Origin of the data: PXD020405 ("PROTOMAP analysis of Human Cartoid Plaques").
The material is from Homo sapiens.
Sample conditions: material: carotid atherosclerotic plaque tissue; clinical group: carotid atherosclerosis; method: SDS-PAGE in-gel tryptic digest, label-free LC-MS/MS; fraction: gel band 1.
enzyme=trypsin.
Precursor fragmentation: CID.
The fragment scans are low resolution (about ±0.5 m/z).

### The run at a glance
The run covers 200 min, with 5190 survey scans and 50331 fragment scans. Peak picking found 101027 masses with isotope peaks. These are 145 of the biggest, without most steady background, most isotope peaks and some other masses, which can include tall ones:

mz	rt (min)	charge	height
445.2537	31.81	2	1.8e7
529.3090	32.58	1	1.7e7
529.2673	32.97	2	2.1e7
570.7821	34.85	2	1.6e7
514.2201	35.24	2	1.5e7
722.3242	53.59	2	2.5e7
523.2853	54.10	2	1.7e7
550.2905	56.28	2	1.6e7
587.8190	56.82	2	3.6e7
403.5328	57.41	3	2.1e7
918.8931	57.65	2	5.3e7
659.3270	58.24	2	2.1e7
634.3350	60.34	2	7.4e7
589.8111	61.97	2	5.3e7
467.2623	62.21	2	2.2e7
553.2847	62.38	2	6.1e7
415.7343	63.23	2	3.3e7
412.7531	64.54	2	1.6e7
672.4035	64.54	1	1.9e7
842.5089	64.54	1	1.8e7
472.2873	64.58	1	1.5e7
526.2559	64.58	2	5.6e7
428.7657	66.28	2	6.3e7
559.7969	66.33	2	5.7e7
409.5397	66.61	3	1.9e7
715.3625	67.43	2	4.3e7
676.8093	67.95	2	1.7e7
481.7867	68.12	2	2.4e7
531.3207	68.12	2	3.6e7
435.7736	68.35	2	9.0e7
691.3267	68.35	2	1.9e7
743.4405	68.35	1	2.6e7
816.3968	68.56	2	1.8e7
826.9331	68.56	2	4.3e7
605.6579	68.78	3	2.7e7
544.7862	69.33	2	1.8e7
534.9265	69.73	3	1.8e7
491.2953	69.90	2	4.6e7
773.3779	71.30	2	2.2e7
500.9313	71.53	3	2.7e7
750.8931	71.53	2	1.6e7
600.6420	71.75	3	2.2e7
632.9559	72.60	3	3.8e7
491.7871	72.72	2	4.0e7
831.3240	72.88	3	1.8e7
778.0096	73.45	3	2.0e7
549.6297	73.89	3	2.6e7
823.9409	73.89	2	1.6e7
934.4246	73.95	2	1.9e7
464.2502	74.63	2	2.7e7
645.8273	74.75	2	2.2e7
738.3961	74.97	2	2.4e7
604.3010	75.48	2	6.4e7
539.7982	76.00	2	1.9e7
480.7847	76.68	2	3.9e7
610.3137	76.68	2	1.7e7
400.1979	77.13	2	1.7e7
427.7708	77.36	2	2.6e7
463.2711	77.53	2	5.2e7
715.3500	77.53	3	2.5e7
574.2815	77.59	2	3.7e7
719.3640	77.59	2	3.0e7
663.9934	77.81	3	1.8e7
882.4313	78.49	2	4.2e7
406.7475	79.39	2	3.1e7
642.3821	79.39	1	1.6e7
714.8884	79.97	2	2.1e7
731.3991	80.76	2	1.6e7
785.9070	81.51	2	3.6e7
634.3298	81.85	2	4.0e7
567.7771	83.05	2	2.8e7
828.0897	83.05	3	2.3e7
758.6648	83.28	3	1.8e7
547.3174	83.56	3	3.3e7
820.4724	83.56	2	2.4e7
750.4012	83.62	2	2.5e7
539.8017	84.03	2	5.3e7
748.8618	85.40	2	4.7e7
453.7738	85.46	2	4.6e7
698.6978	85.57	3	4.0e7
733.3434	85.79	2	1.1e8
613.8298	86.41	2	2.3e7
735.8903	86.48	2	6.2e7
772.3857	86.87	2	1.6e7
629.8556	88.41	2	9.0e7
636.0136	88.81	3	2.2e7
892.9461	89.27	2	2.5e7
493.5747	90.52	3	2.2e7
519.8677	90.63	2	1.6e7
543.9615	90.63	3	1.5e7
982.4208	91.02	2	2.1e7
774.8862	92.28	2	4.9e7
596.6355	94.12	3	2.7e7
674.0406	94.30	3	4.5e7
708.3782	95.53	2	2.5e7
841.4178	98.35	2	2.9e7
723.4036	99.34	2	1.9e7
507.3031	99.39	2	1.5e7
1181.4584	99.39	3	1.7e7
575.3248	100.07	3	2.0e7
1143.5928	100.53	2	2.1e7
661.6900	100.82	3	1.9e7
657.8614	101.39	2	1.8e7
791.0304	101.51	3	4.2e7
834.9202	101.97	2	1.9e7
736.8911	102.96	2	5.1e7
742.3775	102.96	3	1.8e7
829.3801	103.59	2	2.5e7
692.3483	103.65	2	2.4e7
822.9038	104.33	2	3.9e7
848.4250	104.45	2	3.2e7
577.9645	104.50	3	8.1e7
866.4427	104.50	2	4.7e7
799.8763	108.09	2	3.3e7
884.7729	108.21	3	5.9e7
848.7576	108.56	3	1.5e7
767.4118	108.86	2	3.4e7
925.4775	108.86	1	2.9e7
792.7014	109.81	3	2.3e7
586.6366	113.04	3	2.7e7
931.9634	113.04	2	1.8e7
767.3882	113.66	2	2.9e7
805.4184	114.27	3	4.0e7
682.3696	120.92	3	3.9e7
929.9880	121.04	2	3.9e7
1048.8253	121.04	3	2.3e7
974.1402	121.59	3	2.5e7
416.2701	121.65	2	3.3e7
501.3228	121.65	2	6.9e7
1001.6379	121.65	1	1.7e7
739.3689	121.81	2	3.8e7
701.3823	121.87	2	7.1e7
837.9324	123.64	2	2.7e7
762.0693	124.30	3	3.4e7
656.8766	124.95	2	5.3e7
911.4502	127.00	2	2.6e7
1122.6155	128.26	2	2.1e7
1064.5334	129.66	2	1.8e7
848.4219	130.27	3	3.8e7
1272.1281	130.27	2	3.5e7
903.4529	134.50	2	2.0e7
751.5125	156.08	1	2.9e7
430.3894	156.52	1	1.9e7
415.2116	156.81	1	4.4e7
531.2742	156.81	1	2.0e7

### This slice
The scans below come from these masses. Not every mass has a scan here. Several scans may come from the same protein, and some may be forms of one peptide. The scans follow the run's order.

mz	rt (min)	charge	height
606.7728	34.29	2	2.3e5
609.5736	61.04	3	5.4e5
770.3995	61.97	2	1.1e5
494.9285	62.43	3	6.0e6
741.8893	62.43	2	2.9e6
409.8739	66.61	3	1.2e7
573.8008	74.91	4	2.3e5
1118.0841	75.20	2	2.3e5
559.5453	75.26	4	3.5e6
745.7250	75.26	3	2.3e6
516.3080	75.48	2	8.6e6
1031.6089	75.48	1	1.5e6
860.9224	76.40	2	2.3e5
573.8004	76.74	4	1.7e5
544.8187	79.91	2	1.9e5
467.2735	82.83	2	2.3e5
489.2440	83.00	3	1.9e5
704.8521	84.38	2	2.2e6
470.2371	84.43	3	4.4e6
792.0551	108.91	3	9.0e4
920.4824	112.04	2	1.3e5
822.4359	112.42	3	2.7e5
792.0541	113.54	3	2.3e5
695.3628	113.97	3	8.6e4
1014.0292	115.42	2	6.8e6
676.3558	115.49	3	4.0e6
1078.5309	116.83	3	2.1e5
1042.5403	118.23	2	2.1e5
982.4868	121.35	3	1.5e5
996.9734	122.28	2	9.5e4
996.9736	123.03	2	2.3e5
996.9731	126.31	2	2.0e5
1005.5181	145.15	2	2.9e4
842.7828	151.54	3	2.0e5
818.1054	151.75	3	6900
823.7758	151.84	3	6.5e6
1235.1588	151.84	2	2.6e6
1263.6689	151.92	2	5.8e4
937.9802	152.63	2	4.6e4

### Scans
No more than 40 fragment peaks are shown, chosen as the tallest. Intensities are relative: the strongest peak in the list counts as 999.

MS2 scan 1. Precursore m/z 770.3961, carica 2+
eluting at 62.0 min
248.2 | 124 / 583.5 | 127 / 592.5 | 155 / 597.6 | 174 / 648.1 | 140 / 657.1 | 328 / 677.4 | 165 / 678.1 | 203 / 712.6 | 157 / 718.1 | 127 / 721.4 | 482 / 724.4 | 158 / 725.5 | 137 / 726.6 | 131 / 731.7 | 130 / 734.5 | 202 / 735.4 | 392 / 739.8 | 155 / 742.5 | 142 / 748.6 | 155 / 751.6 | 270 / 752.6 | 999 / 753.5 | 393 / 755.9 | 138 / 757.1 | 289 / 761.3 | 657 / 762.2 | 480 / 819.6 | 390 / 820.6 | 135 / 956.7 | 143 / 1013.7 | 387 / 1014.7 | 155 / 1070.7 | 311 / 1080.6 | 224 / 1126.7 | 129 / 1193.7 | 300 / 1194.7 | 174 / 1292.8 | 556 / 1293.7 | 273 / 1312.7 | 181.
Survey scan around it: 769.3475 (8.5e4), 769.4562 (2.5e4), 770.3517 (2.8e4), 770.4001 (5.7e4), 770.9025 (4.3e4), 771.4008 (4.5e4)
Rank 1: VQE(+57.02)LGHGC(+57.02)AALVTK, less likely, 30%; or VQELGH(+57.02)GC(+57.02)AALVTK, less likely, 5%; or something else, more likely than not, 65%
The doubt is over which residue is modified.
Protein: Talin-1 (TLN1, Q9Y490), if the peptide is right
Peak identities, assuming the first: 248.2: y2, 597.6: b11²⁺, 648.1: y12-H2O²⁺, 657.1: y12²⁺, 721.4: b6, 761.3: precursor-H2O²⁺, 819.6: y8, 820.6: y8 13C, 956.7: y9, 1013.7: y10, 1014.7: y10 13C, 1080.6: b10, 1126.7: y11, 1193.7: b11, 1194.7: b11 13C, 1292.8: b12, 1293.7: b12 13C, 1312.7: y12

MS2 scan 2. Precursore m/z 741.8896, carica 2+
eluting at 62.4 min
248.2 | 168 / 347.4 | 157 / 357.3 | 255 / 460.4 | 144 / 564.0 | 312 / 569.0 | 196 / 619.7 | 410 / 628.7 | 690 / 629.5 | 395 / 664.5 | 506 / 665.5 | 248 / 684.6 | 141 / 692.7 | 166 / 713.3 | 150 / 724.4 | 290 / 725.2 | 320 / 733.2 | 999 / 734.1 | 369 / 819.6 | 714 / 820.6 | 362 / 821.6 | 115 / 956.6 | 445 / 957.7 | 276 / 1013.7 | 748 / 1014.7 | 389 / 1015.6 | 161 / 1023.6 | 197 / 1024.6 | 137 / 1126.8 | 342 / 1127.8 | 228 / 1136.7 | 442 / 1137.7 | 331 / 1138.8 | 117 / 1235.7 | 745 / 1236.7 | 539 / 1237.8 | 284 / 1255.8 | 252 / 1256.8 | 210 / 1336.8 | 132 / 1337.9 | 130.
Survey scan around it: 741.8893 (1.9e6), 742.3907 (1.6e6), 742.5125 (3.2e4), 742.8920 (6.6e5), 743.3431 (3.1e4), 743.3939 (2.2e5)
Rank 1: VQELGHGC(+57.02)AALVTK, almost certain, 99%
Protein: Talin-1 (TLN1, Q9Y490)
Peak identities: 248.2: y2, 347.4: y3, 357.3: b3, 460.4: y4, 564.0: y11²⁺, 569.0: b11²⁺, 628.7: y12²⁺, 664.5: b6, 665.5: b6 13C, 692.7: y13²⁺, 733.2: precursor-H2O²⁺, 819.6: y8, 820.6: y8 13C, 956.6: y9, 957.7: y9 13C, 1013.7: y10, 1014.7: y10 13C, 1023.6: b10, 1024.6: b10 13C, 1126.8: y11, 1127.8: y11 13C, 1136.7: b11, 1137.7: b11 13C, 1235.7: b12, 1236.7: b12 13C, 1255.8: y12, 1256.8: y12 13C, 1336.8: b13, 1337.9: b13 13C

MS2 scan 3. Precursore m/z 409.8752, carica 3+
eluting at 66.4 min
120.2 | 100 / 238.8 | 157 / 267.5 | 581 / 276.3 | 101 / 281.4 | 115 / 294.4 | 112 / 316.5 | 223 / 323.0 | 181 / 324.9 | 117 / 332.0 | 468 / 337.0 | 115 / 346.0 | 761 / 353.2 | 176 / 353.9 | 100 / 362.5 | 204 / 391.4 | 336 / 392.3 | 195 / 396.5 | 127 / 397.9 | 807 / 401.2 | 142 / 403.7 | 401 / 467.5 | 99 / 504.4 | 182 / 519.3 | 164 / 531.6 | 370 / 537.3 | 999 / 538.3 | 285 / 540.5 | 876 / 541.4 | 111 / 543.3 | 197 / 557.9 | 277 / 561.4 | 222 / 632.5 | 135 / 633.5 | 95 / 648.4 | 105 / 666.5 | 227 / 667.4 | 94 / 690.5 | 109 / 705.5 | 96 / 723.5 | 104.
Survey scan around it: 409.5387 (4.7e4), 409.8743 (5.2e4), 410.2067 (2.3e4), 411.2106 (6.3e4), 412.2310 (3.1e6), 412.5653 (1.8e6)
Rank 1: FKDLGEENFK picked at isotope +1, highly likely, 85%; or RLQYEM(+15.99)PFK, less likely, 10%
The evidence is split between these peptides.
Protein: Albumin (ALB, P02768)
Peak identities, assuming the first: 120.2: immonium F, 276.3: b2 or y2-H2O, 281.4: b5²⁺, 294.4: y2, 337.0: b6-H2O²⁺, 346.0: b6²⁺, 362.5: y6²⁺, 391.4: b3, 403.7: precursor-H2O³⁺, 467.5: b8²⁺ or y8-H2O²⁺, 504.4: b4, 519.3: y4-H2O, 537.3: y4, 538.3: y4 13C, 540.5: y9²⁺, 543.3: b5-H2O, 561.4: b5, 666.5: y5, 667.4: y5 13C, 690.5: b6, 723.5: y6

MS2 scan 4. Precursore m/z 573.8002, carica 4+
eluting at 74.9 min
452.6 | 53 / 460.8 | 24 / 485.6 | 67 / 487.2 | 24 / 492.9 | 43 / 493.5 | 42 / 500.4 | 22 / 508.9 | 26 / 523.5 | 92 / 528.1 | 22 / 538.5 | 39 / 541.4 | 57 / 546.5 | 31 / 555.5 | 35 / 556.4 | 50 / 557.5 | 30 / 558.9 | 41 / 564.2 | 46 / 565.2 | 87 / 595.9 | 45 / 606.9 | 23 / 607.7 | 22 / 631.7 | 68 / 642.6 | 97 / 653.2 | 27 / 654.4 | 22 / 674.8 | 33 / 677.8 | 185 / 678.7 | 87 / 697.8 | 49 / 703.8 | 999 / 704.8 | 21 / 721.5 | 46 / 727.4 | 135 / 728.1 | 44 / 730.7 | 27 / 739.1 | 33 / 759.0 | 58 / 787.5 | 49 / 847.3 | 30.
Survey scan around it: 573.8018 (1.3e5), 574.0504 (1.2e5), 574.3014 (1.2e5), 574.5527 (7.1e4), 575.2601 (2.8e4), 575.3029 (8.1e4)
Rank 1: LASEAKPAAVAAENE(+57.02)EIGSHIK, less likely, 25%; or LASEAKPAAVAAENEE(+57.02)IGSHIK, less likely, 25%; or LASEAKPAAVAAE(+57.02)NEEIGSHIK, less likely, 20%; or something else, less likely, 30%
The doubt is over which residue is modified.
Protein: Talin-1 (TLN1, Q9Y490), if the peptide is right
Peak identities, assuming the first: 541.4: y5, 565.2: y16³⁺, 642.6: y11²⁺, 654.4: y6, 677.8: y12²⁺, 703.8: y20³⁺, 727.4: y13²⁺ or y21³⁺

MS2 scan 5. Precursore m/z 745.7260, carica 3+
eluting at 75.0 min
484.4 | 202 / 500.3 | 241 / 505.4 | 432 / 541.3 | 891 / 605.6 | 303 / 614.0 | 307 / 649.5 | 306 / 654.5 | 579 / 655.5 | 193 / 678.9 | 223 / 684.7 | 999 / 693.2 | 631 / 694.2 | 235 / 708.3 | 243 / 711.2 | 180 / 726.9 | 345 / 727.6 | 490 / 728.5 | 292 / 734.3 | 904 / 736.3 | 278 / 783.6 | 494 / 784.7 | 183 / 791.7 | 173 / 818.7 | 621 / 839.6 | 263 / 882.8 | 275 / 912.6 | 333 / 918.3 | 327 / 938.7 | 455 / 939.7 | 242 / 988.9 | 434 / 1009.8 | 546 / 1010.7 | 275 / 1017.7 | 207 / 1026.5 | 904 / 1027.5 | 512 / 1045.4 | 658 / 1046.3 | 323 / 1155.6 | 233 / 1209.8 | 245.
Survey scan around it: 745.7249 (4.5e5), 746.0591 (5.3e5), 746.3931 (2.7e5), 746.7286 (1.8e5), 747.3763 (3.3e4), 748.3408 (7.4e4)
Rank 1: LASEAKPAAVAAENEEIGSHIK, almost certain, 99%
Protein: Talin-1 (TLN1, Q9Y490)
Peak identities: 484.4: y4, 505.4: b11²⁺, 541.3: y5 or b12²⁺, 605.6: b13²⁺, 614.0: y11²⁺, 649.5: y12²⁺, 654.5: y6, 655.5: y6 13C, 684.7: y20³⁺, 708.3: y21³⁺, 726.9: b15²⁺, 734.3: y14²⁺, 783.6: y7, 784.7: y7 13C, 791.7: b16²⁺, 818.7: y16²⁺, 839.6: b9, 882.8: y17²⁺, 912.6: y8, 918.3: y18²⁺, 938.7: b10, 939.7: b10 13C, 988.9: b20²⁺, 1009.8: b11, 1010.7: b11 13C, 1045.4: b21²⁺, 1155.6: y10, 1209.8: b13

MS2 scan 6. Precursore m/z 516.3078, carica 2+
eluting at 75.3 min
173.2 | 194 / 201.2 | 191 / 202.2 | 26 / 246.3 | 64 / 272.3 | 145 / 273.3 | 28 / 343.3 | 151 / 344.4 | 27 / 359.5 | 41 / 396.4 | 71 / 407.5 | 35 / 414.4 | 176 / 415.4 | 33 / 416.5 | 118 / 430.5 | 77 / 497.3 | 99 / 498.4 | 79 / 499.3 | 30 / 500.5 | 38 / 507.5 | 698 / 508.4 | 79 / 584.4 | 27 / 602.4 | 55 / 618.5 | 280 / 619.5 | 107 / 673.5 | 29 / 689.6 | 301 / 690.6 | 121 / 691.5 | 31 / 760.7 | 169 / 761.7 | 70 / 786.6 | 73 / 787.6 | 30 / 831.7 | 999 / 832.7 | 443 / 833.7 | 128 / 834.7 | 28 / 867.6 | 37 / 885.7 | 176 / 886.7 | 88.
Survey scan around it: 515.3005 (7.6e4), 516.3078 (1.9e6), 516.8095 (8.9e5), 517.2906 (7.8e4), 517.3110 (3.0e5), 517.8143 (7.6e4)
Rank 1: SIAAATSALVK, almost certain, 99%
Protein: Talin-1 (TLN1, Q9Y490) (or a close relative)
Peak identities: 173.2: a2, 201.2: b2, 246.3: y2, 272.3: b3, 343.3: b4, 359.5: y3, 396.4: b5-H2O, 414.4: b5, 415.4: b5 13C, 416.5: y9²⁺, 430.5: y4, 500.5: y5-NH3, 507.5: precursor-H2O²⁺, 584.4: b7-H2O, 602.4: b7, 618.5: y6, 619.5: y6 13C, 673.5: b8, 689.6: y7, 690.6: y7 13C, 760.7: y8, 761.7: y8 13C, 786.6: b9, 787.6: b9 13C, 831.7: y9, 832.7: y9 13C, 867.6: b10-H2O, 885.7: b10, 886.7: b10 13C

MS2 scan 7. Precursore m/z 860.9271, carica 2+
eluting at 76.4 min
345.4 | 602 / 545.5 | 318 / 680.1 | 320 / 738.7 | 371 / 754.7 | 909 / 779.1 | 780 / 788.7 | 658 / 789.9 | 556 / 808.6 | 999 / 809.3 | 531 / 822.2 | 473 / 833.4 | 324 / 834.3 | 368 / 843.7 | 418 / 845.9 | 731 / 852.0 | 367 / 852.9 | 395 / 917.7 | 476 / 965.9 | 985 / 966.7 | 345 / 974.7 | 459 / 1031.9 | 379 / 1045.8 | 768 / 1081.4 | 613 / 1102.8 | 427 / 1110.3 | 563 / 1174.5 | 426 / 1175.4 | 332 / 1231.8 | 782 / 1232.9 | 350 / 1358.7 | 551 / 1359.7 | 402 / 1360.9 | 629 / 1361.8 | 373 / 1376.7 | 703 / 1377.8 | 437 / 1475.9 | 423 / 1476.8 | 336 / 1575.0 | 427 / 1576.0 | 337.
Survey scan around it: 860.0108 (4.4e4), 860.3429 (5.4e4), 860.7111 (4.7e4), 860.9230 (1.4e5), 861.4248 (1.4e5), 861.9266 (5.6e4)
Rank 1: AAAFE(+57.02)EQENETVVVK, less likely, 25%; or AAAFEEQE(+57.02)NETVVVK, less likely, 20%; or AAAFEE(+57.02)QENETVVVK, less likely, 15%; or AAAFEEQENE(+57.02)TVVVK, less likely, 10%; or something else, less likely, 30%
The doubt is over which residue is modified.
Protein: Talin-1 (TLN1, Q9Y490), if the peptide is right
Peak identities, assuming the first: 345.4: y3, 545.5: y5, 754.7: y12²⁺, 788.7: y7, 852.0: precursor-H2O²⁺, 917.7: y8, 1045.8: y9, 1174.5: y10, 1175.4: y10 13C, 1358.7: b12-H2O, 1359.7: b12-H2O 13C, 1360.9: y11, 1361.8: y11 13C, 1376.7: b12, 1377.8: b12 13C, 1475.9: b13, 1476.8: b13 13C, 1575.0: b14, 1576.0: b14 13C

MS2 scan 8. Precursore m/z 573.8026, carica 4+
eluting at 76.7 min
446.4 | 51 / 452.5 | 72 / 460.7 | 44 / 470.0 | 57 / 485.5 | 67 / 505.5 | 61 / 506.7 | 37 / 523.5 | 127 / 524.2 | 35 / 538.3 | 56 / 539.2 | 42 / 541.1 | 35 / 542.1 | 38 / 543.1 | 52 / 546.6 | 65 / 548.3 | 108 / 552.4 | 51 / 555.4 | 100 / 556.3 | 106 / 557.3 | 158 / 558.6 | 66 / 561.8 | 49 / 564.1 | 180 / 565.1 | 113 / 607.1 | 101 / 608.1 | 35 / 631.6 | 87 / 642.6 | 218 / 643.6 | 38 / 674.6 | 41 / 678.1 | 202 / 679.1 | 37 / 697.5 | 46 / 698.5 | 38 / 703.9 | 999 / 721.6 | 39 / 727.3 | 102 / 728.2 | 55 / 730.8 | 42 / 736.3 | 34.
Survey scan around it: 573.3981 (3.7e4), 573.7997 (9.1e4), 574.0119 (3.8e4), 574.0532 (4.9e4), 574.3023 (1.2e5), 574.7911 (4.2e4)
Rank 1: LASEAKPAAVAAENE(+57.02)EIGSHIK, less likely, 20%; or LASEAKPAAVAAENEE(+57.02)IGSHIK, less likely, 20%; or LASEAKPAAVAAENEEIGSH(+57.02)IK, less likely, 15%; or LASEAKPAAVAAE(+57.02)NEEIGSHIK, less likely, 10%; or something else, less likely, 35%
The doubt is over which residue is modified.
Protein: Talin-1 (TLN1, Q9Y490), if the peptide is right
Peak identities, assuming the first: 607.1: y10²⁺, 631.6: y18³⁺, 642.6: y11²⁺, 678.1: y12²⁺, 697.5: b7, 727.3: y13²⁺ or y21³⁺

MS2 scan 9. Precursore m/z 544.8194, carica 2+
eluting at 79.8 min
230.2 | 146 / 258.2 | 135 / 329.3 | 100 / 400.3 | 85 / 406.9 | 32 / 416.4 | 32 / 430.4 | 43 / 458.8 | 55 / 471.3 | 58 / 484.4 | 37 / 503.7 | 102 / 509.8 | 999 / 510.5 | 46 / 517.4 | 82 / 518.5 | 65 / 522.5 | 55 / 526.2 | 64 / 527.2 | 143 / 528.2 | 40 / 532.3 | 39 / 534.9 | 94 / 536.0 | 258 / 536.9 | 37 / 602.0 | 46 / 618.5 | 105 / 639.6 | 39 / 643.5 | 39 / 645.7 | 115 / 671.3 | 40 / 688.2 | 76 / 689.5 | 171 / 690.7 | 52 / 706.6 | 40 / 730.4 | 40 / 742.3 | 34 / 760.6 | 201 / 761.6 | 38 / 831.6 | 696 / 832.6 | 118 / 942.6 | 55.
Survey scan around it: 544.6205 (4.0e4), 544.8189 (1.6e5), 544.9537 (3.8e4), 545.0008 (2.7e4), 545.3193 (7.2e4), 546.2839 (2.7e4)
Compared with scan 6, this peptide measures about 57.02 Da heavier. Shared peaks include that scan's y4, y6, y7, y8, y9 and y9²⁺. Moved by the same mass: that scan's b2 to 258.2, b3 to 329.3, b4 to 400.3, b5 to 471.3, b8 to 730.4.
Rank 1: (+57.02)-SIAAATSALVK, about even, 55%; or something else, about even, 45%
Protein: Talin-1 (TLN1, Q9Y490) (or a close relative), if the peptide is right
Peak identities: 230.2: a2, 258.2: b2, 329.3: b3, 400.3: b4, 416.4: y9²⁺, 430.4: y4, 471.3: b5, 517.4: y5, 536.0: precursor-H2O²⁺, 618.5: y6, 689.5: y7, 690.7: y7 13C, 730.4: b8, 760.6: y8, 761.6: y8 13C, 831.6: y9, 832.6: y9 13C, 942.6: b10

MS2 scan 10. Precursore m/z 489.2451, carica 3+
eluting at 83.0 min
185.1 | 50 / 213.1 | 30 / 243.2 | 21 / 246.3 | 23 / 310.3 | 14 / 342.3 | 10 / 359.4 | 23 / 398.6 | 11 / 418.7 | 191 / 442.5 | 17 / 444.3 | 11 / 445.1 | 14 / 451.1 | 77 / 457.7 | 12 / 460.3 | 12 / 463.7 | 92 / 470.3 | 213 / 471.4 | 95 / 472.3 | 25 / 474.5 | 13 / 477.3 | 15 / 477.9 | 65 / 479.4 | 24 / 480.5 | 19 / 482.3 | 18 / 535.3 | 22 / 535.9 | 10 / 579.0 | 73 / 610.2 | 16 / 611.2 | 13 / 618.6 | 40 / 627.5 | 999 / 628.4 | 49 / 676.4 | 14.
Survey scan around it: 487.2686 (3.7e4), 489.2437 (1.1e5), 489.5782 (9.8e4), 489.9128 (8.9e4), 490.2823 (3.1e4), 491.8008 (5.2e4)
Rank 1: DPPSWSVLAGH(+57.02)SR, less likely, 35%; or something else, more likely than not, 65%
Protein: Talin-1 (TLN1, Q9Y490), if the peptide is right
Peak identities: 185.1: a2, 213.1: b2, 418.7: y11³⁺, 451.1: y12³⁺, 535.3: y9²⁺, 579.0: y10²⁺, 627.5: y11²⁺

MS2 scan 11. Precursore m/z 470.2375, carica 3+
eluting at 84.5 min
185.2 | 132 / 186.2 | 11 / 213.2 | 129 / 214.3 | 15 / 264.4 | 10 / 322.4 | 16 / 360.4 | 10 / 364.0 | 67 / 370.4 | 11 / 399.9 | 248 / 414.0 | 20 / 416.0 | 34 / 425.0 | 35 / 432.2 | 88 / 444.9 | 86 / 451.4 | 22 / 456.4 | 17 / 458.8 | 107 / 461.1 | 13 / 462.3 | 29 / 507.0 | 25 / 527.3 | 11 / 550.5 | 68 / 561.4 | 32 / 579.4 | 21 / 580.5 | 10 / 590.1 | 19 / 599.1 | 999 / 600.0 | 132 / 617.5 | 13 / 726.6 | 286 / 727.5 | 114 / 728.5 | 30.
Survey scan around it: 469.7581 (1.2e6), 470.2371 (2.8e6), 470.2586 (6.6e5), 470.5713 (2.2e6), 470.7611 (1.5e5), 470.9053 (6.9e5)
Rank 1: DPPSWSVLAGHSR, almost certain, 99%
Protein: Talin-1 (TLN1, Q9Y490)
Peak identities: 185.2: a2, 213.2: b2, 399.9: y11³⁺, 414.0: y8²⁺, 432.2: y12³⁺, 507.0: y9²⁺, 550.5: y10²⁺, 599.1: y11²⁺

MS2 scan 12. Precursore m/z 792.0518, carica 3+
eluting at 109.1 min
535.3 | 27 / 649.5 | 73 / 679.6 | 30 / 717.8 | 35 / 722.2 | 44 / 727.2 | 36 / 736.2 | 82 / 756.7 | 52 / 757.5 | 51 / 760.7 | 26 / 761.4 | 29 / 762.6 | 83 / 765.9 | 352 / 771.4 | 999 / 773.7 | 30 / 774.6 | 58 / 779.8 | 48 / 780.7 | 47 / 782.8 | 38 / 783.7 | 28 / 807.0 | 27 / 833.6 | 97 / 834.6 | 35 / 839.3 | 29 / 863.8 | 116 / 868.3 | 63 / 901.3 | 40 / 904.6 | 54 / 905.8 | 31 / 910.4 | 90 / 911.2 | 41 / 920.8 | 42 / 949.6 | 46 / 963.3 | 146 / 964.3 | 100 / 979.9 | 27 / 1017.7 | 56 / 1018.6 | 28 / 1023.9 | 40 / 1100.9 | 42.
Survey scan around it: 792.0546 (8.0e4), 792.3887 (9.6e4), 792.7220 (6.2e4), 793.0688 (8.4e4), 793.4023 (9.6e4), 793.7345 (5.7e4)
Rank 1: DKAPGQLEC(+57.02)E(+57.02)TAIAALNSC(+57.02)LR, less likely, 20%; or (+57.02)-DKAPGQLEC(+57.02)ETAIAALNSC(+57.02)LR, less likely, 5%; or D(+57.02)KAPGQLEC(+57.02)ETAIAALNSC(+57.02)LR, less likely, 5%; or something else, more likely than not, 70%
The doubt is over which residue is modified.
Protein: Talin-1 (TLN1, Q9Y490), if the peptide is right
Peak identities, assuming the first: 535.3: y4, 649.5: y5, 736.2: b13²⁺, 762.6: y6, 771.4: b14²⁺, 807.0: b15²⁺, 833.6: y7, 834.6: y7 13C, 863.8: b16²⁺, 904.6: y8, 905.8: y8 13C, 1017.7: y9, 1018.6: y9 13C

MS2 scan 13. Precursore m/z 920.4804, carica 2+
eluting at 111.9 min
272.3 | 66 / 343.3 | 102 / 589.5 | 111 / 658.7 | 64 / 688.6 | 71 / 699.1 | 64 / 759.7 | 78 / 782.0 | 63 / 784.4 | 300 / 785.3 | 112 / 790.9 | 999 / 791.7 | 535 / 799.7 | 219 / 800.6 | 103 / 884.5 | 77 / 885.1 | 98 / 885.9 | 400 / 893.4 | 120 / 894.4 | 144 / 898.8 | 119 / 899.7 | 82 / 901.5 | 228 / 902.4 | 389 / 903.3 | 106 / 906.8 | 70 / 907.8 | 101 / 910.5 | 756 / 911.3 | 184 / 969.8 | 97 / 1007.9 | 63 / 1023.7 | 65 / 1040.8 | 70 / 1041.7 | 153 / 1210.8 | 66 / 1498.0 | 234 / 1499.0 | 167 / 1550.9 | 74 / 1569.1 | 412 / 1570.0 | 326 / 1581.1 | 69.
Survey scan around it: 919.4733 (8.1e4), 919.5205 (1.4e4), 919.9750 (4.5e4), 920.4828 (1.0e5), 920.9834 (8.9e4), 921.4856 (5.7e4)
Rank 1: (+57.02)-DLDQASLAAVSQQLAPR, less likely, 25%; or DLD(+57.02)QASLAAVSQQLAPR, less likely, 5%; or D(+57.02)LDQASLAAVSQQLAPR, less likely, 5%; or something else, more likely than not, 65%
The doubt is over which residue is modified.
Protein: Talin-1 (TLN1, Q9Y490), if the peptide is right
Peak identities, assuming the first: 272.3: y2, 343.3: y3, 799.7: y7, 898.8: y8, 899.7: y8 13C, 969.8: y9, 1040.8: y10, 1041.7: b10, 1498.0: b14, 1499.0: b14 13C, 1550.9: b15-H2O, 1569.1: b15, 1570.0: b15 13C

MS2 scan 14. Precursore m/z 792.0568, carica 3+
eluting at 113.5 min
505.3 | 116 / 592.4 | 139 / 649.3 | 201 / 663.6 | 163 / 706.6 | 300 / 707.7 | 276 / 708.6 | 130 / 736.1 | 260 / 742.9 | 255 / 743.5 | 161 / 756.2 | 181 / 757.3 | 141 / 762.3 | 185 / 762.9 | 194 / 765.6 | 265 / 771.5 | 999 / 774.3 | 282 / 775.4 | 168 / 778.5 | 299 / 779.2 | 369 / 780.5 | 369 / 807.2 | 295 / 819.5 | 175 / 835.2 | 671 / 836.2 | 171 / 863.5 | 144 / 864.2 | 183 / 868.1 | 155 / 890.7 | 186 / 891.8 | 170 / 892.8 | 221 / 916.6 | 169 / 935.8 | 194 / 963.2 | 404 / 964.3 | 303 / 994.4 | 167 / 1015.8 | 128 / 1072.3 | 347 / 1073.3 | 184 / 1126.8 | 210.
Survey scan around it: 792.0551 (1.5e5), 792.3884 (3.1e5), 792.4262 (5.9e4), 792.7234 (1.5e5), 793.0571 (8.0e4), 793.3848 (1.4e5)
Rank 1: not identified

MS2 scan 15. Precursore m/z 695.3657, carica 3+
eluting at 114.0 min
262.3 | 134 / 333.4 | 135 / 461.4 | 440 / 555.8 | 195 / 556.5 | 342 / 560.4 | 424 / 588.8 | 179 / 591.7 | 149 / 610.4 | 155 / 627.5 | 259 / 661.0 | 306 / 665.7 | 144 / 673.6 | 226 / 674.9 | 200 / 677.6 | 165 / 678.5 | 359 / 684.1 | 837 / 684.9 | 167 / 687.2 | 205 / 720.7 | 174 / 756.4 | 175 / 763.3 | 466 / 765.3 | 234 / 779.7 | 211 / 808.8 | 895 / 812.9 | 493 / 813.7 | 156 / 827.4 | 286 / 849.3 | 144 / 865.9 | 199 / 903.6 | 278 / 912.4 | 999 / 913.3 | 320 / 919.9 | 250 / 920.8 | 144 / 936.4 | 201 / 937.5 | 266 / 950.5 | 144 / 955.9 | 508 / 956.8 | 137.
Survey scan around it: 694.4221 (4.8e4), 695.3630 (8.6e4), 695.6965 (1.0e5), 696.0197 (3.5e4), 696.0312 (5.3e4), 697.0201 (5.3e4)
Rank 1: (+57.02)-LNEAAAGLNQAATELVQASR, less likely, 30%; or LNE(+57.02)AAAGLNQAATELVQASR, less likely, 5%; or something else, more likely than not, 65%
The doubt is over which residue is modified.
Protein: Talin-1 (TLN1, Q9Y490), if the peptide is right
Peak identities, assuming the first: 262.3: y2, 333.4: y3, 461.4: y4, 556.5: b5, 560.4: y5, 591.7: b12²⁺, 610.4: b6-NH3, 627.5: b6, 673.6: y6, 763.3: b15²⁺, 765.3: y15²⁺, 812.9: b16²⁺, 903.6: y8, 912.4: b18²⁺, 955.9: b19²⁺

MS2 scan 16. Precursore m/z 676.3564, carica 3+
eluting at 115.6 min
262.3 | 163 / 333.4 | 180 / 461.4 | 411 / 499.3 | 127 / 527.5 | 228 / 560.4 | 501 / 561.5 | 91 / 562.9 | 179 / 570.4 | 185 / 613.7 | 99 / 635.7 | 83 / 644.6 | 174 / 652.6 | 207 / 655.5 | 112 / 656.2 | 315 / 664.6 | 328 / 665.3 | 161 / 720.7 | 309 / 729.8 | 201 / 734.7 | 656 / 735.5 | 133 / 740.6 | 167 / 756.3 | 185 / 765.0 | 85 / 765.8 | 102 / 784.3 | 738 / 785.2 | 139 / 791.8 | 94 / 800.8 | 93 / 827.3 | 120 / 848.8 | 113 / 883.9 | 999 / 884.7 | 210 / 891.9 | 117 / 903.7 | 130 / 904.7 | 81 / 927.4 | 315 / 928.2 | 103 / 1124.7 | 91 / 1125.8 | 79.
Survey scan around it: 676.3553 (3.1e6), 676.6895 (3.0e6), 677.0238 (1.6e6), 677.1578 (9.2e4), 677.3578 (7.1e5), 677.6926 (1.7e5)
Rank 1: LNEAAAGLNQAATELVQASR, highly likely, 90%
Protein: Talin-1 (TLN1, Q9Y490)
Peak identities: 262.3: y2, 333.4: y3, 461.4: y4, 499.3: b5, 527.5: b11²⁺, 560.4: y5, 561.5: y5 13C, 562.9: b12²⁺, 570.4: b6, 613.7: b13²⁺, 644.6: y12²⁺, 655.5: y6-H2O, 729.8: y14²⁺, 734.7: b15²⁺, 740.6: b8, 765.0: y15²⁺, 784.3: b16²⁺, 800.8: y16²⁺, 883.9: b18²⁺, 903.7: y8, 904.7: y8 13C, 927.4: b19²⁺, 1124.7: b12, 1125.8: b12 13C

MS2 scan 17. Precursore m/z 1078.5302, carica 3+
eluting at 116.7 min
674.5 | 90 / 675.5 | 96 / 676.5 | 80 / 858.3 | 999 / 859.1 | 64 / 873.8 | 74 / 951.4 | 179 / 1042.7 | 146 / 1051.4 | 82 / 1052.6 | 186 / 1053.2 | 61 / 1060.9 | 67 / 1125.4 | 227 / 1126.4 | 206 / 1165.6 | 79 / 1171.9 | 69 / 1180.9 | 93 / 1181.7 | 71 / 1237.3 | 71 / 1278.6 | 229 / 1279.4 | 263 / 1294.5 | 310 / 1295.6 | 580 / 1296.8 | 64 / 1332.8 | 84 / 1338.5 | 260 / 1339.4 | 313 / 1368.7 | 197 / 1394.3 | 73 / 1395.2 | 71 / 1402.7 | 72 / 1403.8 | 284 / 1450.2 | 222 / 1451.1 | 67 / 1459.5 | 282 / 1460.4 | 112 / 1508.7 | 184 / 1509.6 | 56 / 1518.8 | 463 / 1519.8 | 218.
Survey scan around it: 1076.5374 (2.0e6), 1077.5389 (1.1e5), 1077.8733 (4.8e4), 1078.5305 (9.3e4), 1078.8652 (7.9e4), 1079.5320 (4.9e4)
Rank 1: ANQAIQM(+15.99)AC(+57.02)QSLGEPGC(+57.02)TQ(+0.98)AQVLSAATIVAK, less likely, 35%; or ANQAIQM(+15.99)AC(+57.02)QSLGEPGC(+57.02)TQAQ(+0.98)VLSAATIVAK, less likely, 15%; or something else, about even, 50%
The doubt is over which residue is modified.
Protein: Talin-1 (TLN1, Q9Y490), if the peptide is right
Peak identities, assuming the first: 858.3: y17²⁺, 951.4: y19²⁺, 1042.7: y21-H2O²⁺, 1051.4: y21²⁺, 1180.9: b22²⁺, 1295.6: y25-H2O²⁺, 1332.8: b12, 1368.7: y26²⁺, 1402.7: b27²⁺, 1450.2: b28-H2O²⁺, 1459.5: b28²⁺, 1508.7: b29²⁺, 1518.8: b14, 1519.8: b14 13C

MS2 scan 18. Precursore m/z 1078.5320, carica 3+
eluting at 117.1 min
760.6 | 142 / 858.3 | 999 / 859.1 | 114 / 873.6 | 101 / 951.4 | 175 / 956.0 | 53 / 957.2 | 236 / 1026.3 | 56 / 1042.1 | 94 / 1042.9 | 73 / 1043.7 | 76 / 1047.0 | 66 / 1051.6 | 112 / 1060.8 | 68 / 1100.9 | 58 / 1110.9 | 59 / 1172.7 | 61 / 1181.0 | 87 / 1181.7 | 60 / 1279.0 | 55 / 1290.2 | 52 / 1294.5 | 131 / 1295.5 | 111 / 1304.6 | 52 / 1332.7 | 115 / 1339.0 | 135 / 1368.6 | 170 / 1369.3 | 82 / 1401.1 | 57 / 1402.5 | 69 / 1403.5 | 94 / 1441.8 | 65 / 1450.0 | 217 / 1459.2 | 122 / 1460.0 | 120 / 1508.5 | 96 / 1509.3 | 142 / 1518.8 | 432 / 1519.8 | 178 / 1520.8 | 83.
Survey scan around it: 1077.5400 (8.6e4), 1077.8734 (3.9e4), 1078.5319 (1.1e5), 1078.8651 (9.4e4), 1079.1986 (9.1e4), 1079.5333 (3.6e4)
Rank 1: ANQAIQM(+15.99)AC(+57.02)QSLGEPGC(+57.02)TQAQ(+0.98)VLSAATIVAK, about even, 50%; or ANQAIQM(+15.99)AC(+57.02)QSLGEPGC(+57.02)TQ(+0.98)AQVLSAATIVAK, less likely, 30%; or something else, less likely, 20%
The doubt is over which residue is modified.
Protein: Talin-1 (TLN1, Q9Y490), if the peptide is right
Peak identities, assuming the first: 760.6: y8, 858.3: y17²⁺, 873.6: y9, 1051.6: y21²⁺, 1172.7: y12, 1181.0: b22²⁺, 1332.7: b12, 1368.6: y26²⁺, 1459.2: b28²⁺, 1518.8: b14, 1519.8: b14 13C

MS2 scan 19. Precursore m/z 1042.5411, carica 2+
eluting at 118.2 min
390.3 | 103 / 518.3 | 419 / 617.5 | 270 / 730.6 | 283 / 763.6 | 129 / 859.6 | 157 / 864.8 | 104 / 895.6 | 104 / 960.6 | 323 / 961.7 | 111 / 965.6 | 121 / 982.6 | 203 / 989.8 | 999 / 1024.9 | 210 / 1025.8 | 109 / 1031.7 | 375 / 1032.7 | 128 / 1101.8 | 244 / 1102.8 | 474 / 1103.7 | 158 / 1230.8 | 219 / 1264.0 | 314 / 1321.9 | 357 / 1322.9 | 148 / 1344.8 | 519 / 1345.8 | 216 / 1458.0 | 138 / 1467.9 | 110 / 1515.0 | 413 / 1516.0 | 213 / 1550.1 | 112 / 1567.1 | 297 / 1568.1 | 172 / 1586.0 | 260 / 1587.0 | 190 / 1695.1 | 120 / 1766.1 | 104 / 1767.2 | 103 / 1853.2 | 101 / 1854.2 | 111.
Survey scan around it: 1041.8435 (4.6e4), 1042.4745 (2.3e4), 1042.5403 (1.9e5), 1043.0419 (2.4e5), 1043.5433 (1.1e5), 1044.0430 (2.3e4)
Rank 1: no confident match

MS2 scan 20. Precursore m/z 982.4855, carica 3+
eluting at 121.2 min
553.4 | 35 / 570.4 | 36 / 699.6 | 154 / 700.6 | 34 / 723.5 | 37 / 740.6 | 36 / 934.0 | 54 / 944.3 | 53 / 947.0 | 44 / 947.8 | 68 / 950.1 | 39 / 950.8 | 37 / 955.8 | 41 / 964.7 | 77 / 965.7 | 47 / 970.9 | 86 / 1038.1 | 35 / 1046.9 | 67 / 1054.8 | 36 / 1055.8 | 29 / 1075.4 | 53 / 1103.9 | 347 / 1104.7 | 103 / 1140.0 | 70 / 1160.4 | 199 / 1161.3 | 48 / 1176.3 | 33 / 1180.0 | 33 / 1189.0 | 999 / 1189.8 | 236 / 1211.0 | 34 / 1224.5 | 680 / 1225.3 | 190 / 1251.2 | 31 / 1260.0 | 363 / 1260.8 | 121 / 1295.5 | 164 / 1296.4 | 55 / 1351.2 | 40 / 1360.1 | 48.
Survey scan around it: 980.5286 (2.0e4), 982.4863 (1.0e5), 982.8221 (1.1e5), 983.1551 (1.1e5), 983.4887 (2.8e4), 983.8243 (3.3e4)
Relative to scan 16, the neutral mass is about 918.39 Da heavier. The peaks in common include that scan's b6. Moved by the same mass, divided by the ion's charge: that scan's y12²⁺ to 1103.9 (y20²⁺ here), y14²⁺ to 1189.0 (y22²⁺ here), y15²⁺ to 1224.5 (y23²⁺ here), y16²⁺ to 1260.0 (y24²⁺ here).
Rank 1: LNEAAAGLNQAATELVQAS(+79.97)RGTPQDLAR, more likely than not, 65%; or LNEAAAGLNQAATELVQASRGT(+79.97)PQDLAR, less likely, 25%
The doubt is over which residue is modified.
Protein: Talin-1 (TLN1, Q9Y490)
Peak identities, assuming the first: 553.4: b6-NH3, 570.4: b6, 699.6: y6, 700.6: y6 13C, 947.0: y17²⁺, 1046.9: y19²⁺, 1054.8: y20-H3PO4²⁺, 1075.4: b22-H3PO4²⁺, 1103.9: y20²⁺, 1160.4: y21²⁺, 1189.0: y22²⁺, 1224.5: y23²⁺, 1260.0: y24²⁺, 1295.5: y25²⁺

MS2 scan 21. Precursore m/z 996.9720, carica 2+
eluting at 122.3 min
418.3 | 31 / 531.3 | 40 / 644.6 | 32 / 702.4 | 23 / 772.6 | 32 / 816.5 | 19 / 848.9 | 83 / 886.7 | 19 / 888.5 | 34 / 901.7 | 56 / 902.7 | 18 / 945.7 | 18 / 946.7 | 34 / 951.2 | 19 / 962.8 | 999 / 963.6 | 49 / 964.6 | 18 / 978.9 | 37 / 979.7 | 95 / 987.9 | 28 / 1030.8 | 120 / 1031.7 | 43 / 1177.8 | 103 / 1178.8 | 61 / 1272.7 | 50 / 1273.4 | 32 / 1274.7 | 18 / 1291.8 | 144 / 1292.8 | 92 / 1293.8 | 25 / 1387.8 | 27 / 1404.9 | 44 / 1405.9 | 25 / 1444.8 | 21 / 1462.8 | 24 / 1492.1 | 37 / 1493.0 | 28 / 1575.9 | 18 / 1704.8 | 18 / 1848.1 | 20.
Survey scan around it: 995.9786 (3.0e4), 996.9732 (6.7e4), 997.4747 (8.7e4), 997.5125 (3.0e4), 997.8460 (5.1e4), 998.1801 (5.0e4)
Rank 1: EAD(+57.02)ESLNFEEQILEAAK, less likely, 20%; or (+57.02)-EADESLNFEEQILEAAK, less likely, 20%; or EADE(+57.02)SLNFEEQILEAAK, less likely, 15%; or E(+57.02)ADESLNFEEQILEAAK, less likely, 15%; or something else, less likely, 30%
The doubt is over which residue is modified.
Protein: Talin-1 (TLN1, Q9Y490), if the peptide is right
Peak identities, assuming the first: 418.3: y4, 531.3: y5, 644.6: y6, 702.4: b6, 772.6: y7, 816.5: b7, 901.7: y8, 902.7: y8 13C, 963.6: b8, 964.6: b8 13C, 1030.8: y9, 1031.7: y9 13C, 1177.8: y10, 1178.8: y10 13C, 1291.8: y11, 1292.8: y11 13C, 1387.8: y12-NH3, 1404.9: y12, 1405.9: y12 13C, 1444.8: b12-H2O, 1462.8: b12, 1492.1: y13, 1493.0: y13 13C, 1575.9: b13, 1704.8: b14

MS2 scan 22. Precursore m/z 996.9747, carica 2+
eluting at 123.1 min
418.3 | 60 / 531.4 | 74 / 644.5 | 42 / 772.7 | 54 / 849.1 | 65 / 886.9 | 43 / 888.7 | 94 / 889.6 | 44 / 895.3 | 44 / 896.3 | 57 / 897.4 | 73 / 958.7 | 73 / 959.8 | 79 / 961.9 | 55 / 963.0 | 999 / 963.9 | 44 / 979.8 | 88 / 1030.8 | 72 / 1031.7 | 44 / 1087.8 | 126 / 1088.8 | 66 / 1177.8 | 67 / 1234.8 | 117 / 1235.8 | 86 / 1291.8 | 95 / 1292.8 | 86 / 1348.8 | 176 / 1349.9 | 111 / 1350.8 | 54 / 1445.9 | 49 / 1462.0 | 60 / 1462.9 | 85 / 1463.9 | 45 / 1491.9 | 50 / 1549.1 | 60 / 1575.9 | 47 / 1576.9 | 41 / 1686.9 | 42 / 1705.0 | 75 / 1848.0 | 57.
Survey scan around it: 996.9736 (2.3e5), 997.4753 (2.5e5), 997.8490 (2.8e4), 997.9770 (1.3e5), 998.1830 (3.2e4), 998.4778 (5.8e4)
Rank 1: EADESLNFEE(+57.02)QILEAAK, about even, 60%; or EADESLNFE(+57.02)EQILEAAK, less likely, 10%; or something else, less likely, 30%
The doubt is over which residue is modified.
Protein: Talin-1 (TLN1, Q9Y490), if the peptide is right
Peak identities, assuming the first: 418.3: y4, 531.4: y5, 644.5: y6, 772.7: y7, 897.4: y15²⁺, 958.7: y8, 1087.8: y9, 1088.8: y9 13C, 1234.8: y10, 1235.8: y10 13C, 1348.8: y11, 1349.9: y11 13C, 1445.9: b12-NH3, 1462.0: y12, 1462.9: b12, 1463.9: b12 13C, 1549.1: y13, 1575.9: b13, 1576.9: b13 13C, 1686.9: b14-H2O, 1705.0: b14

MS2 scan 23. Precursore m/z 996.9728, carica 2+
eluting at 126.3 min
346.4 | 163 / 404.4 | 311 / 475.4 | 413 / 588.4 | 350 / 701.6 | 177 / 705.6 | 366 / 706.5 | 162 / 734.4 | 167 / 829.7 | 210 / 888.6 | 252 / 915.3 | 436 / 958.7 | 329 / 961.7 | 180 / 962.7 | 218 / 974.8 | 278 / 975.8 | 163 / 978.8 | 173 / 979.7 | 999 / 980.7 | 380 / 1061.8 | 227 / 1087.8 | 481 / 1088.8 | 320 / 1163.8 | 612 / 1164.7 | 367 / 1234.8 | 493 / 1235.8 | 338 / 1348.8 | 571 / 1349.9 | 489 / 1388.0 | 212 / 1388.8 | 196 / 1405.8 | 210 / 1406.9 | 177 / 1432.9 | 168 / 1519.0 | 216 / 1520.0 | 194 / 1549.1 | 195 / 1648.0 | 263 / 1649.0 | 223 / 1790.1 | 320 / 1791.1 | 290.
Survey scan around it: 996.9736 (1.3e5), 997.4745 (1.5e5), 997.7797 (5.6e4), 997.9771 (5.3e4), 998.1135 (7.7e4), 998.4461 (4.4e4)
Rank 1: not identified

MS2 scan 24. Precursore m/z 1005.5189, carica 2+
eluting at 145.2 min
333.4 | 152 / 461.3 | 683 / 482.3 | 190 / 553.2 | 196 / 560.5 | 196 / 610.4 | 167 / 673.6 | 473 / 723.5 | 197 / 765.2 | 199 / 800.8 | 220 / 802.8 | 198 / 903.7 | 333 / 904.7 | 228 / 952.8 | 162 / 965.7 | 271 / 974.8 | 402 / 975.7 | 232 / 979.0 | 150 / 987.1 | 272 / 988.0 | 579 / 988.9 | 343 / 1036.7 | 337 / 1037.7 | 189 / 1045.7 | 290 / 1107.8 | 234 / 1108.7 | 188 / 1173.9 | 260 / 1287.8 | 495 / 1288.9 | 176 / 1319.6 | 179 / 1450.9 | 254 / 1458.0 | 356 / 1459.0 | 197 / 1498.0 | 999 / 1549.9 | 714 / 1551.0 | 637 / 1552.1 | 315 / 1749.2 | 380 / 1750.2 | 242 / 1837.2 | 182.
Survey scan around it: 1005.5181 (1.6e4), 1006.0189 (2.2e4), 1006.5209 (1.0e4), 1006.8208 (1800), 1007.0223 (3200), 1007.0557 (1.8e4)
Relative to scan 16, the neutral mass is about 17.02 Da lighter. Shared peaks include that scan's y3, y4, y5, y8, y15²⁺ and y16²⁺. Moved by the same mass: scan 16's b5 to 482.3, b8 to 723.5, b12 to 1107.8.
Rank 1: LN(-17.03)EAAAGLNQAATELVQASR, more likely than not, 70%; or something else, less likely, 30%
Protein: Talin-1 (TLN1, Q9Y490), if the peptide is right
Peak identities: 333.4: y3, 461.3: y4, 482.3: b5, 560.5: y5, 610.4: b7, 673.6: y6, 723.5: b8, 765.2: y15²⁺, 800.8: y16²⁺, 802.8: y7, 903.7: y8, 904.7: y8 13C, 965.7: b10, 974.8: y9, 975.7: y9 13C, 1036.7: b11, 1037.7: b11 13C, 1045.7: y10, 1107.8: b12, 1108.7: b12 13C, 1173.9: y11, 1287.8: y12, 1288.9: y12 13C, 1450.9: b15, 1458.0: y14, 1459.0: y14 13C, 1549.9: b16, 1551.0: b16 13C, 1749.2: b18, 1750.2: b18 13C

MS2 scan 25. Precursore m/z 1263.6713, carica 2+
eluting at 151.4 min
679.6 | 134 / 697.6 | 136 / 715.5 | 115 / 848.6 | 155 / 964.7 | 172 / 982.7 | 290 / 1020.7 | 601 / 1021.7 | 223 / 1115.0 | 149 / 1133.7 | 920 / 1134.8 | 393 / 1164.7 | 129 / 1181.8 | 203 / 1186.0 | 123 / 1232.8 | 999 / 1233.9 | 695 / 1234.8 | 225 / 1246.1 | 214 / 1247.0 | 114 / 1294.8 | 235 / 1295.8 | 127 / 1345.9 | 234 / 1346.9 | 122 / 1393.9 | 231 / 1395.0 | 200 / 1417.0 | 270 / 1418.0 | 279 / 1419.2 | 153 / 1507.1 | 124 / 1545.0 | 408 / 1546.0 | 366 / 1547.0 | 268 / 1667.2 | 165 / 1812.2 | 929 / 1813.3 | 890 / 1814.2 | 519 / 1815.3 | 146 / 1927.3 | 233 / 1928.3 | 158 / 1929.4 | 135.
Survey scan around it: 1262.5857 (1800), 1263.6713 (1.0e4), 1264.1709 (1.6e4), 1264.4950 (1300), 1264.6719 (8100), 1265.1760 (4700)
Rank 1: GVAALTSDPAVQAIVLD(+57.02)TASDVLDK, about even, 55%; or GVAALTSDPAVQAIVLDTASD(+57.02)VLDK, less likely, 10%; or GVAALTSDPAVQAIVLDTASDVLD(+57.02)K, less likely, 10%; or something else, less likely, 25%
The doubt is over which residue is modified.
Protein: Talin-1 (TLN1, Q9Y490), if the peptide is right
Peak identities, assuming the first: 697.6: b8-H2O, 715.5: b8, 848.6: y8, 964.7: b11-H2O, 982.7: b11, 1020.7: y9, 1021.7: y9 13C, 1115.0: y21²⁺, 1133.7: y10, 1134.8: y10 13C, 1164.7: b13-NH3, 1181.8: b13, 1186.0: y23²⁺, 1232.8: y11, 1233.9: y11 13C, 1294.8: b14, 1295.8: b14 13C, 1345.9: y12, 1346.9: y12 13C, 1393.9: b15, 1395.0: b15 13C, 1417.0: y13, 1418.0: y13 13C, 1507.1: b16, 1545.0: y14, 1546.0: y14 13C, 1812.2: y17, 1813.3: y17 13C, 1927.3: y18, 1928.3: y18 13C

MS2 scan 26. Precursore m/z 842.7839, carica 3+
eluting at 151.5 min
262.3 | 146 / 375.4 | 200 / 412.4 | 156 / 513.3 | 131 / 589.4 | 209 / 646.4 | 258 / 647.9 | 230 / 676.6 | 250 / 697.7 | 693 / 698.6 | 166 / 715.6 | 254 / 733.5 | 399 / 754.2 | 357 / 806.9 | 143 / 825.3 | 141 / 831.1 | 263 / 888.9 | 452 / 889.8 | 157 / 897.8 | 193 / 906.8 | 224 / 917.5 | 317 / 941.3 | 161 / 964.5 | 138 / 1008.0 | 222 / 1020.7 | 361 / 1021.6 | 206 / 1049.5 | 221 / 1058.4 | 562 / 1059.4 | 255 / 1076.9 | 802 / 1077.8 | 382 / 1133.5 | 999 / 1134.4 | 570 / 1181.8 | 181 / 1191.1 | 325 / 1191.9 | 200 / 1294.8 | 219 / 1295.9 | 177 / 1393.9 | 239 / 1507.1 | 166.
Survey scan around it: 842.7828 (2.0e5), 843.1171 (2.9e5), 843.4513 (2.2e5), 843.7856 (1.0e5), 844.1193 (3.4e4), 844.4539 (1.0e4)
Rank 1: GVAALTSDPAVQAIVLDTASD(+57.02)VLDK, less likely, 30%; or something else, more likely than not, 70%
Protein: Talin-1 (TLN1, Q9Y490), if the peptide is right
Peak identities: 262.3: y2, 375.4: y3, 412.4: b5, 513.3: b6, 646.4: y5, 647.9: b14²⁺, 697.7: b15²⁺, 715.6: b8, 733.5: y6, 754.2: b16²⁺, 888.9: b19-H2O²⁺, 897.8: b19²⁺ or y17-H2O²⁺, 906.8: y17²⁺, 941.3: b20²⁺, 1008.0: y19²⁺, 1020.7: y9, 1021.6: y9 13C, 1058.4: y20²⁺, 1076.9: b22²⁺, 1133.5: b23²⁺, 1181.8: b13, 1191.1: b24²⁺, 1294.8: b14, 1295.9: b14 13C, 1393.9: b15, 1507.1: b16

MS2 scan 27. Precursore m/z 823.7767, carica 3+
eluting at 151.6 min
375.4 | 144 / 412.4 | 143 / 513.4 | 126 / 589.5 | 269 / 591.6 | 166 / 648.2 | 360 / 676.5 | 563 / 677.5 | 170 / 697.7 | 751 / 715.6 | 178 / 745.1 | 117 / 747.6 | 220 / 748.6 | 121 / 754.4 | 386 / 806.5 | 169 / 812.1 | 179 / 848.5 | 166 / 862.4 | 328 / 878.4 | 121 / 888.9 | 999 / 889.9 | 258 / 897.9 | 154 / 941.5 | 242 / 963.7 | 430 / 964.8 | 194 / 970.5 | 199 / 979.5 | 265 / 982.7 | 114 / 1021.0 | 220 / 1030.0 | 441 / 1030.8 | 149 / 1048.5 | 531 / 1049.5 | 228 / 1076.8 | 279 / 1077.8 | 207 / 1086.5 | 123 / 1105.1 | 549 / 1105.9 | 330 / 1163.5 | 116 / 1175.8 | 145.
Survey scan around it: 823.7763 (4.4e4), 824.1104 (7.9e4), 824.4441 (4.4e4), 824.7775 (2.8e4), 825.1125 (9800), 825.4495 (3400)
Rank 1: GVAALTSDPAVQAIVLDTASDVLDK, almost certain, 99%
Protein: Talin-1 (TLN1, Q9Y490)
Peak identities: 375.4: y3, 412.4: b5, 513.4: b6, 589.5: y5, 591.6: b13²⁺, 648.2: b14²⁺, 676.5: y6, 677.5: y6 13C, 697.7: b15²⁺, 715.6: b8, 747.6: y7, 748.6: y7 13C, 754.4: b16²⁺, 848.5: y8, 862.4: b18²⁺, 878.4: y17²⁺, 888.9: b19-H2O²⁺, 897.9: b19²⁺, 941.5: b20²⁺, 963.7: y9, 964.8: y9 13C, 979.5: y19²⁺, 982.7: b11, 1030.0: y20²⁺, 1048.5: b22²⁺, 1076.8: y10, 1077.8: y10 13C, 1086.5: y21²⁺, 1105.1: b23²⁺, 1175.8: y11

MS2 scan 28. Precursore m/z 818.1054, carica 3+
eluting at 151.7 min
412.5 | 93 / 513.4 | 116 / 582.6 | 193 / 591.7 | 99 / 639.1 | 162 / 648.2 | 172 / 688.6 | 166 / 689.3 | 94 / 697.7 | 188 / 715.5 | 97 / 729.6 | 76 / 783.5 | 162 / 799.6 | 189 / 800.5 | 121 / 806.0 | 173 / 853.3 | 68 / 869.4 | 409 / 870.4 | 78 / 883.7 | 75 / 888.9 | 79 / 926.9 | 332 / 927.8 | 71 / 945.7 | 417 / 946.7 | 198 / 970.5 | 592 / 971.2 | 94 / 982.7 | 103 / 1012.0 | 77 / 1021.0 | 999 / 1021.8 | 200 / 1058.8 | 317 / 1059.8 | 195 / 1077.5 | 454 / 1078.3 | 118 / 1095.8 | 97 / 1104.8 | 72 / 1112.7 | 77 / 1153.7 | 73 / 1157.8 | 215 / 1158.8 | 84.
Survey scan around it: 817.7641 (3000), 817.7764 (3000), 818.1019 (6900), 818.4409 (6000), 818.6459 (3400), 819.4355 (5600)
Rank 1: unassigned

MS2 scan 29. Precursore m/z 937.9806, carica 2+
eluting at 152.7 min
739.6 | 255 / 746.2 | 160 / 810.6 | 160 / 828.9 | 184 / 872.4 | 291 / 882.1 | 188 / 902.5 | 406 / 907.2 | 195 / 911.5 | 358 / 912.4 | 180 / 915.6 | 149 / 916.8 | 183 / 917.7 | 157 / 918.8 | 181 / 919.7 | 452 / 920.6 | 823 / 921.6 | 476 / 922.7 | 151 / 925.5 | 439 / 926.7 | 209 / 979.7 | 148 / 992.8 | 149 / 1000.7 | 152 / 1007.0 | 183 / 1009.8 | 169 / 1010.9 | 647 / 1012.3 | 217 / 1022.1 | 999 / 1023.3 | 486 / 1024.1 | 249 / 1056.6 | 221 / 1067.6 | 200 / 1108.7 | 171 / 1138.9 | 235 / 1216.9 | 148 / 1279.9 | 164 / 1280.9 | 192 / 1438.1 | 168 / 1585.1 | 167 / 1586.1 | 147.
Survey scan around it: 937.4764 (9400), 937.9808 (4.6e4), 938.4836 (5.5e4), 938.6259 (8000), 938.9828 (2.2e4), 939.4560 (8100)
Rank 1: AATAPLLEAVDNLSAFASN, less likely, 25%; or something else, more likely than not, 75%
Protein: Talin-1 (TLN1, Q9Y490), if the peptide is right
Peak identities: 739.6: a8, 1108.7: y11, 1279.9: b13

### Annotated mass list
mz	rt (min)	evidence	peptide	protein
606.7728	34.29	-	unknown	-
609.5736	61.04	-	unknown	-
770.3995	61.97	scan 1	VQE(+57.02)LGHGC(+57.02)AALVTK (only a guess)	TLN1, if the peptide is right
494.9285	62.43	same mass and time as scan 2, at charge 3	VQELGHGC(+57.02)AALVTK	TLN1
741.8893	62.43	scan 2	VQELGHGC(+57.02)AALVTK	TLN1
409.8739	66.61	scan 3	FKDLGEENFK picked at isotope +1	ALB
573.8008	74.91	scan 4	LASEAKPAAVAAENE(+57.02)EIGSHIK (only a guess)	TLN1, if the peptide is right
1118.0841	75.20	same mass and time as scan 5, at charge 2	LASEAKPAAVAAENEEIGSHIK	TLN1
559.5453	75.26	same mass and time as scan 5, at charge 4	LASEAKPAAVAAENEEIGSHIK	TLN1
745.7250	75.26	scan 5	LASEAKPAAVAAENEEIGSHIK	TLN1
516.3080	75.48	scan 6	SIAAATSALVK	TLN1 (or a close relative)
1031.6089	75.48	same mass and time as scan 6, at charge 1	SIAAATSALVK	TLN1 (or a close relative)
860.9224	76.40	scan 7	AAAFE(+57.02)EQENETVVVK (only a guess)	TLN1, if the peptide is right
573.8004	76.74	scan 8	LASEAKPAAVAAENE(+57.02)EIGSHIK (only a guess)	TLN1, if the peptide is right
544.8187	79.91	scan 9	(+57.02)-SIAAATSALVK (uncertain)	TLN1 (or a close relative), if the peptide is right
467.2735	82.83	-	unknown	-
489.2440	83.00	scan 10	DPPSWSVLAGH(+57.02)SR (only a guess)	TLN1, if the peptide is right
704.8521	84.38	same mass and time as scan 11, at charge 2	DPPSWSVLAGHSR	TLN1
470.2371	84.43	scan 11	DPPSWSVLAGHSR	TLN1
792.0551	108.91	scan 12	DKAPGQLEC(+57.02)E(+57.02)TAIAALNSC(+57.02)LR (only a guess)	TLN1, if the peptide is right
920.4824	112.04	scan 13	(+57.02)-DLDQASLAAVSQQLAPR (only a guess)	TLN1, if the peptide is right
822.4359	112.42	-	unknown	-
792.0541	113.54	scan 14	unknown	-
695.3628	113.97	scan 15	(+57.02)-LNEAAAGLNQAATELVQASR (only a guess)	TLN1, if the peptide is right
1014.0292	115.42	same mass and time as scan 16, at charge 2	LNEAAAGLNQAATELVQASR	TLN1
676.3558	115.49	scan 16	LNEAAAGLNQAATELVQASR	TLN1
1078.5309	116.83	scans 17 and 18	ANQAIQM(+15.99)AC(+57.02)QSLGEPGC(+57.02)TQAQ(+0.98)VLSAATIVAK (uncertain)	TLN1, if the peptide is right
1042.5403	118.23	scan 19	unknown	-
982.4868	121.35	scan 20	LNEAAAGLNQAATELVQAS(+79.97)RGTPQDLAR (site uncertain)	TLN1
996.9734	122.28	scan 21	EAD(+57.02)ESLNFEEQILEAAK (only a guess)	TLN1, if the peptide is right
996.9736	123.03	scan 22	EADESLNFEE(+57.02)QILEAAK (uncertain)	TLN1, if the peptide is right
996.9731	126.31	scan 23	unknown	-
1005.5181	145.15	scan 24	LN(-17.03)EAAAGLNQAATELVQASR (uncertain)	TLN1, if the peptide is right
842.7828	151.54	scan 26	GVAALTSDPAVQAIVLDTASD(+57.02)VLDK (only a guess)	TLN1, if the peptide is right
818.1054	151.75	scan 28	unknown	-
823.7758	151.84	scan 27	GVAALTSDPAVQAIVLDTASDVLDK	TLN1
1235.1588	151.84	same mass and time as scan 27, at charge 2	GVAALTSDPAVQAIVLDTASDVLDK	TLN1
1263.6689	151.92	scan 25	GVAALTSDPAVQAIVLD(+57.02)TASDVLDK (uncertain)	TLN1, if the peptide is right
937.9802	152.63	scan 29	AATAPLLEAVDNLSAFASN (only a guess)	TLN1, if the peptide is right

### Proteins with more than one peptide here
- Scans 2, 5, 6, 11, 16, 20 and 27: 7 peptides of Talin-1 (TLN1, Q9Y490). These scans cover residues 1137-1161, 1242-1269, 1626-1638, 1896-1917, 1920-1933 and 2351-2361 of its 2541 residues. 1 of the peptides could also come from a close relative. Scans 1, 4, 7, 8, 9, 10, 12, 13, 15, 17, 18, 21, 22, 24, 25, 26 and 29 may belong here too.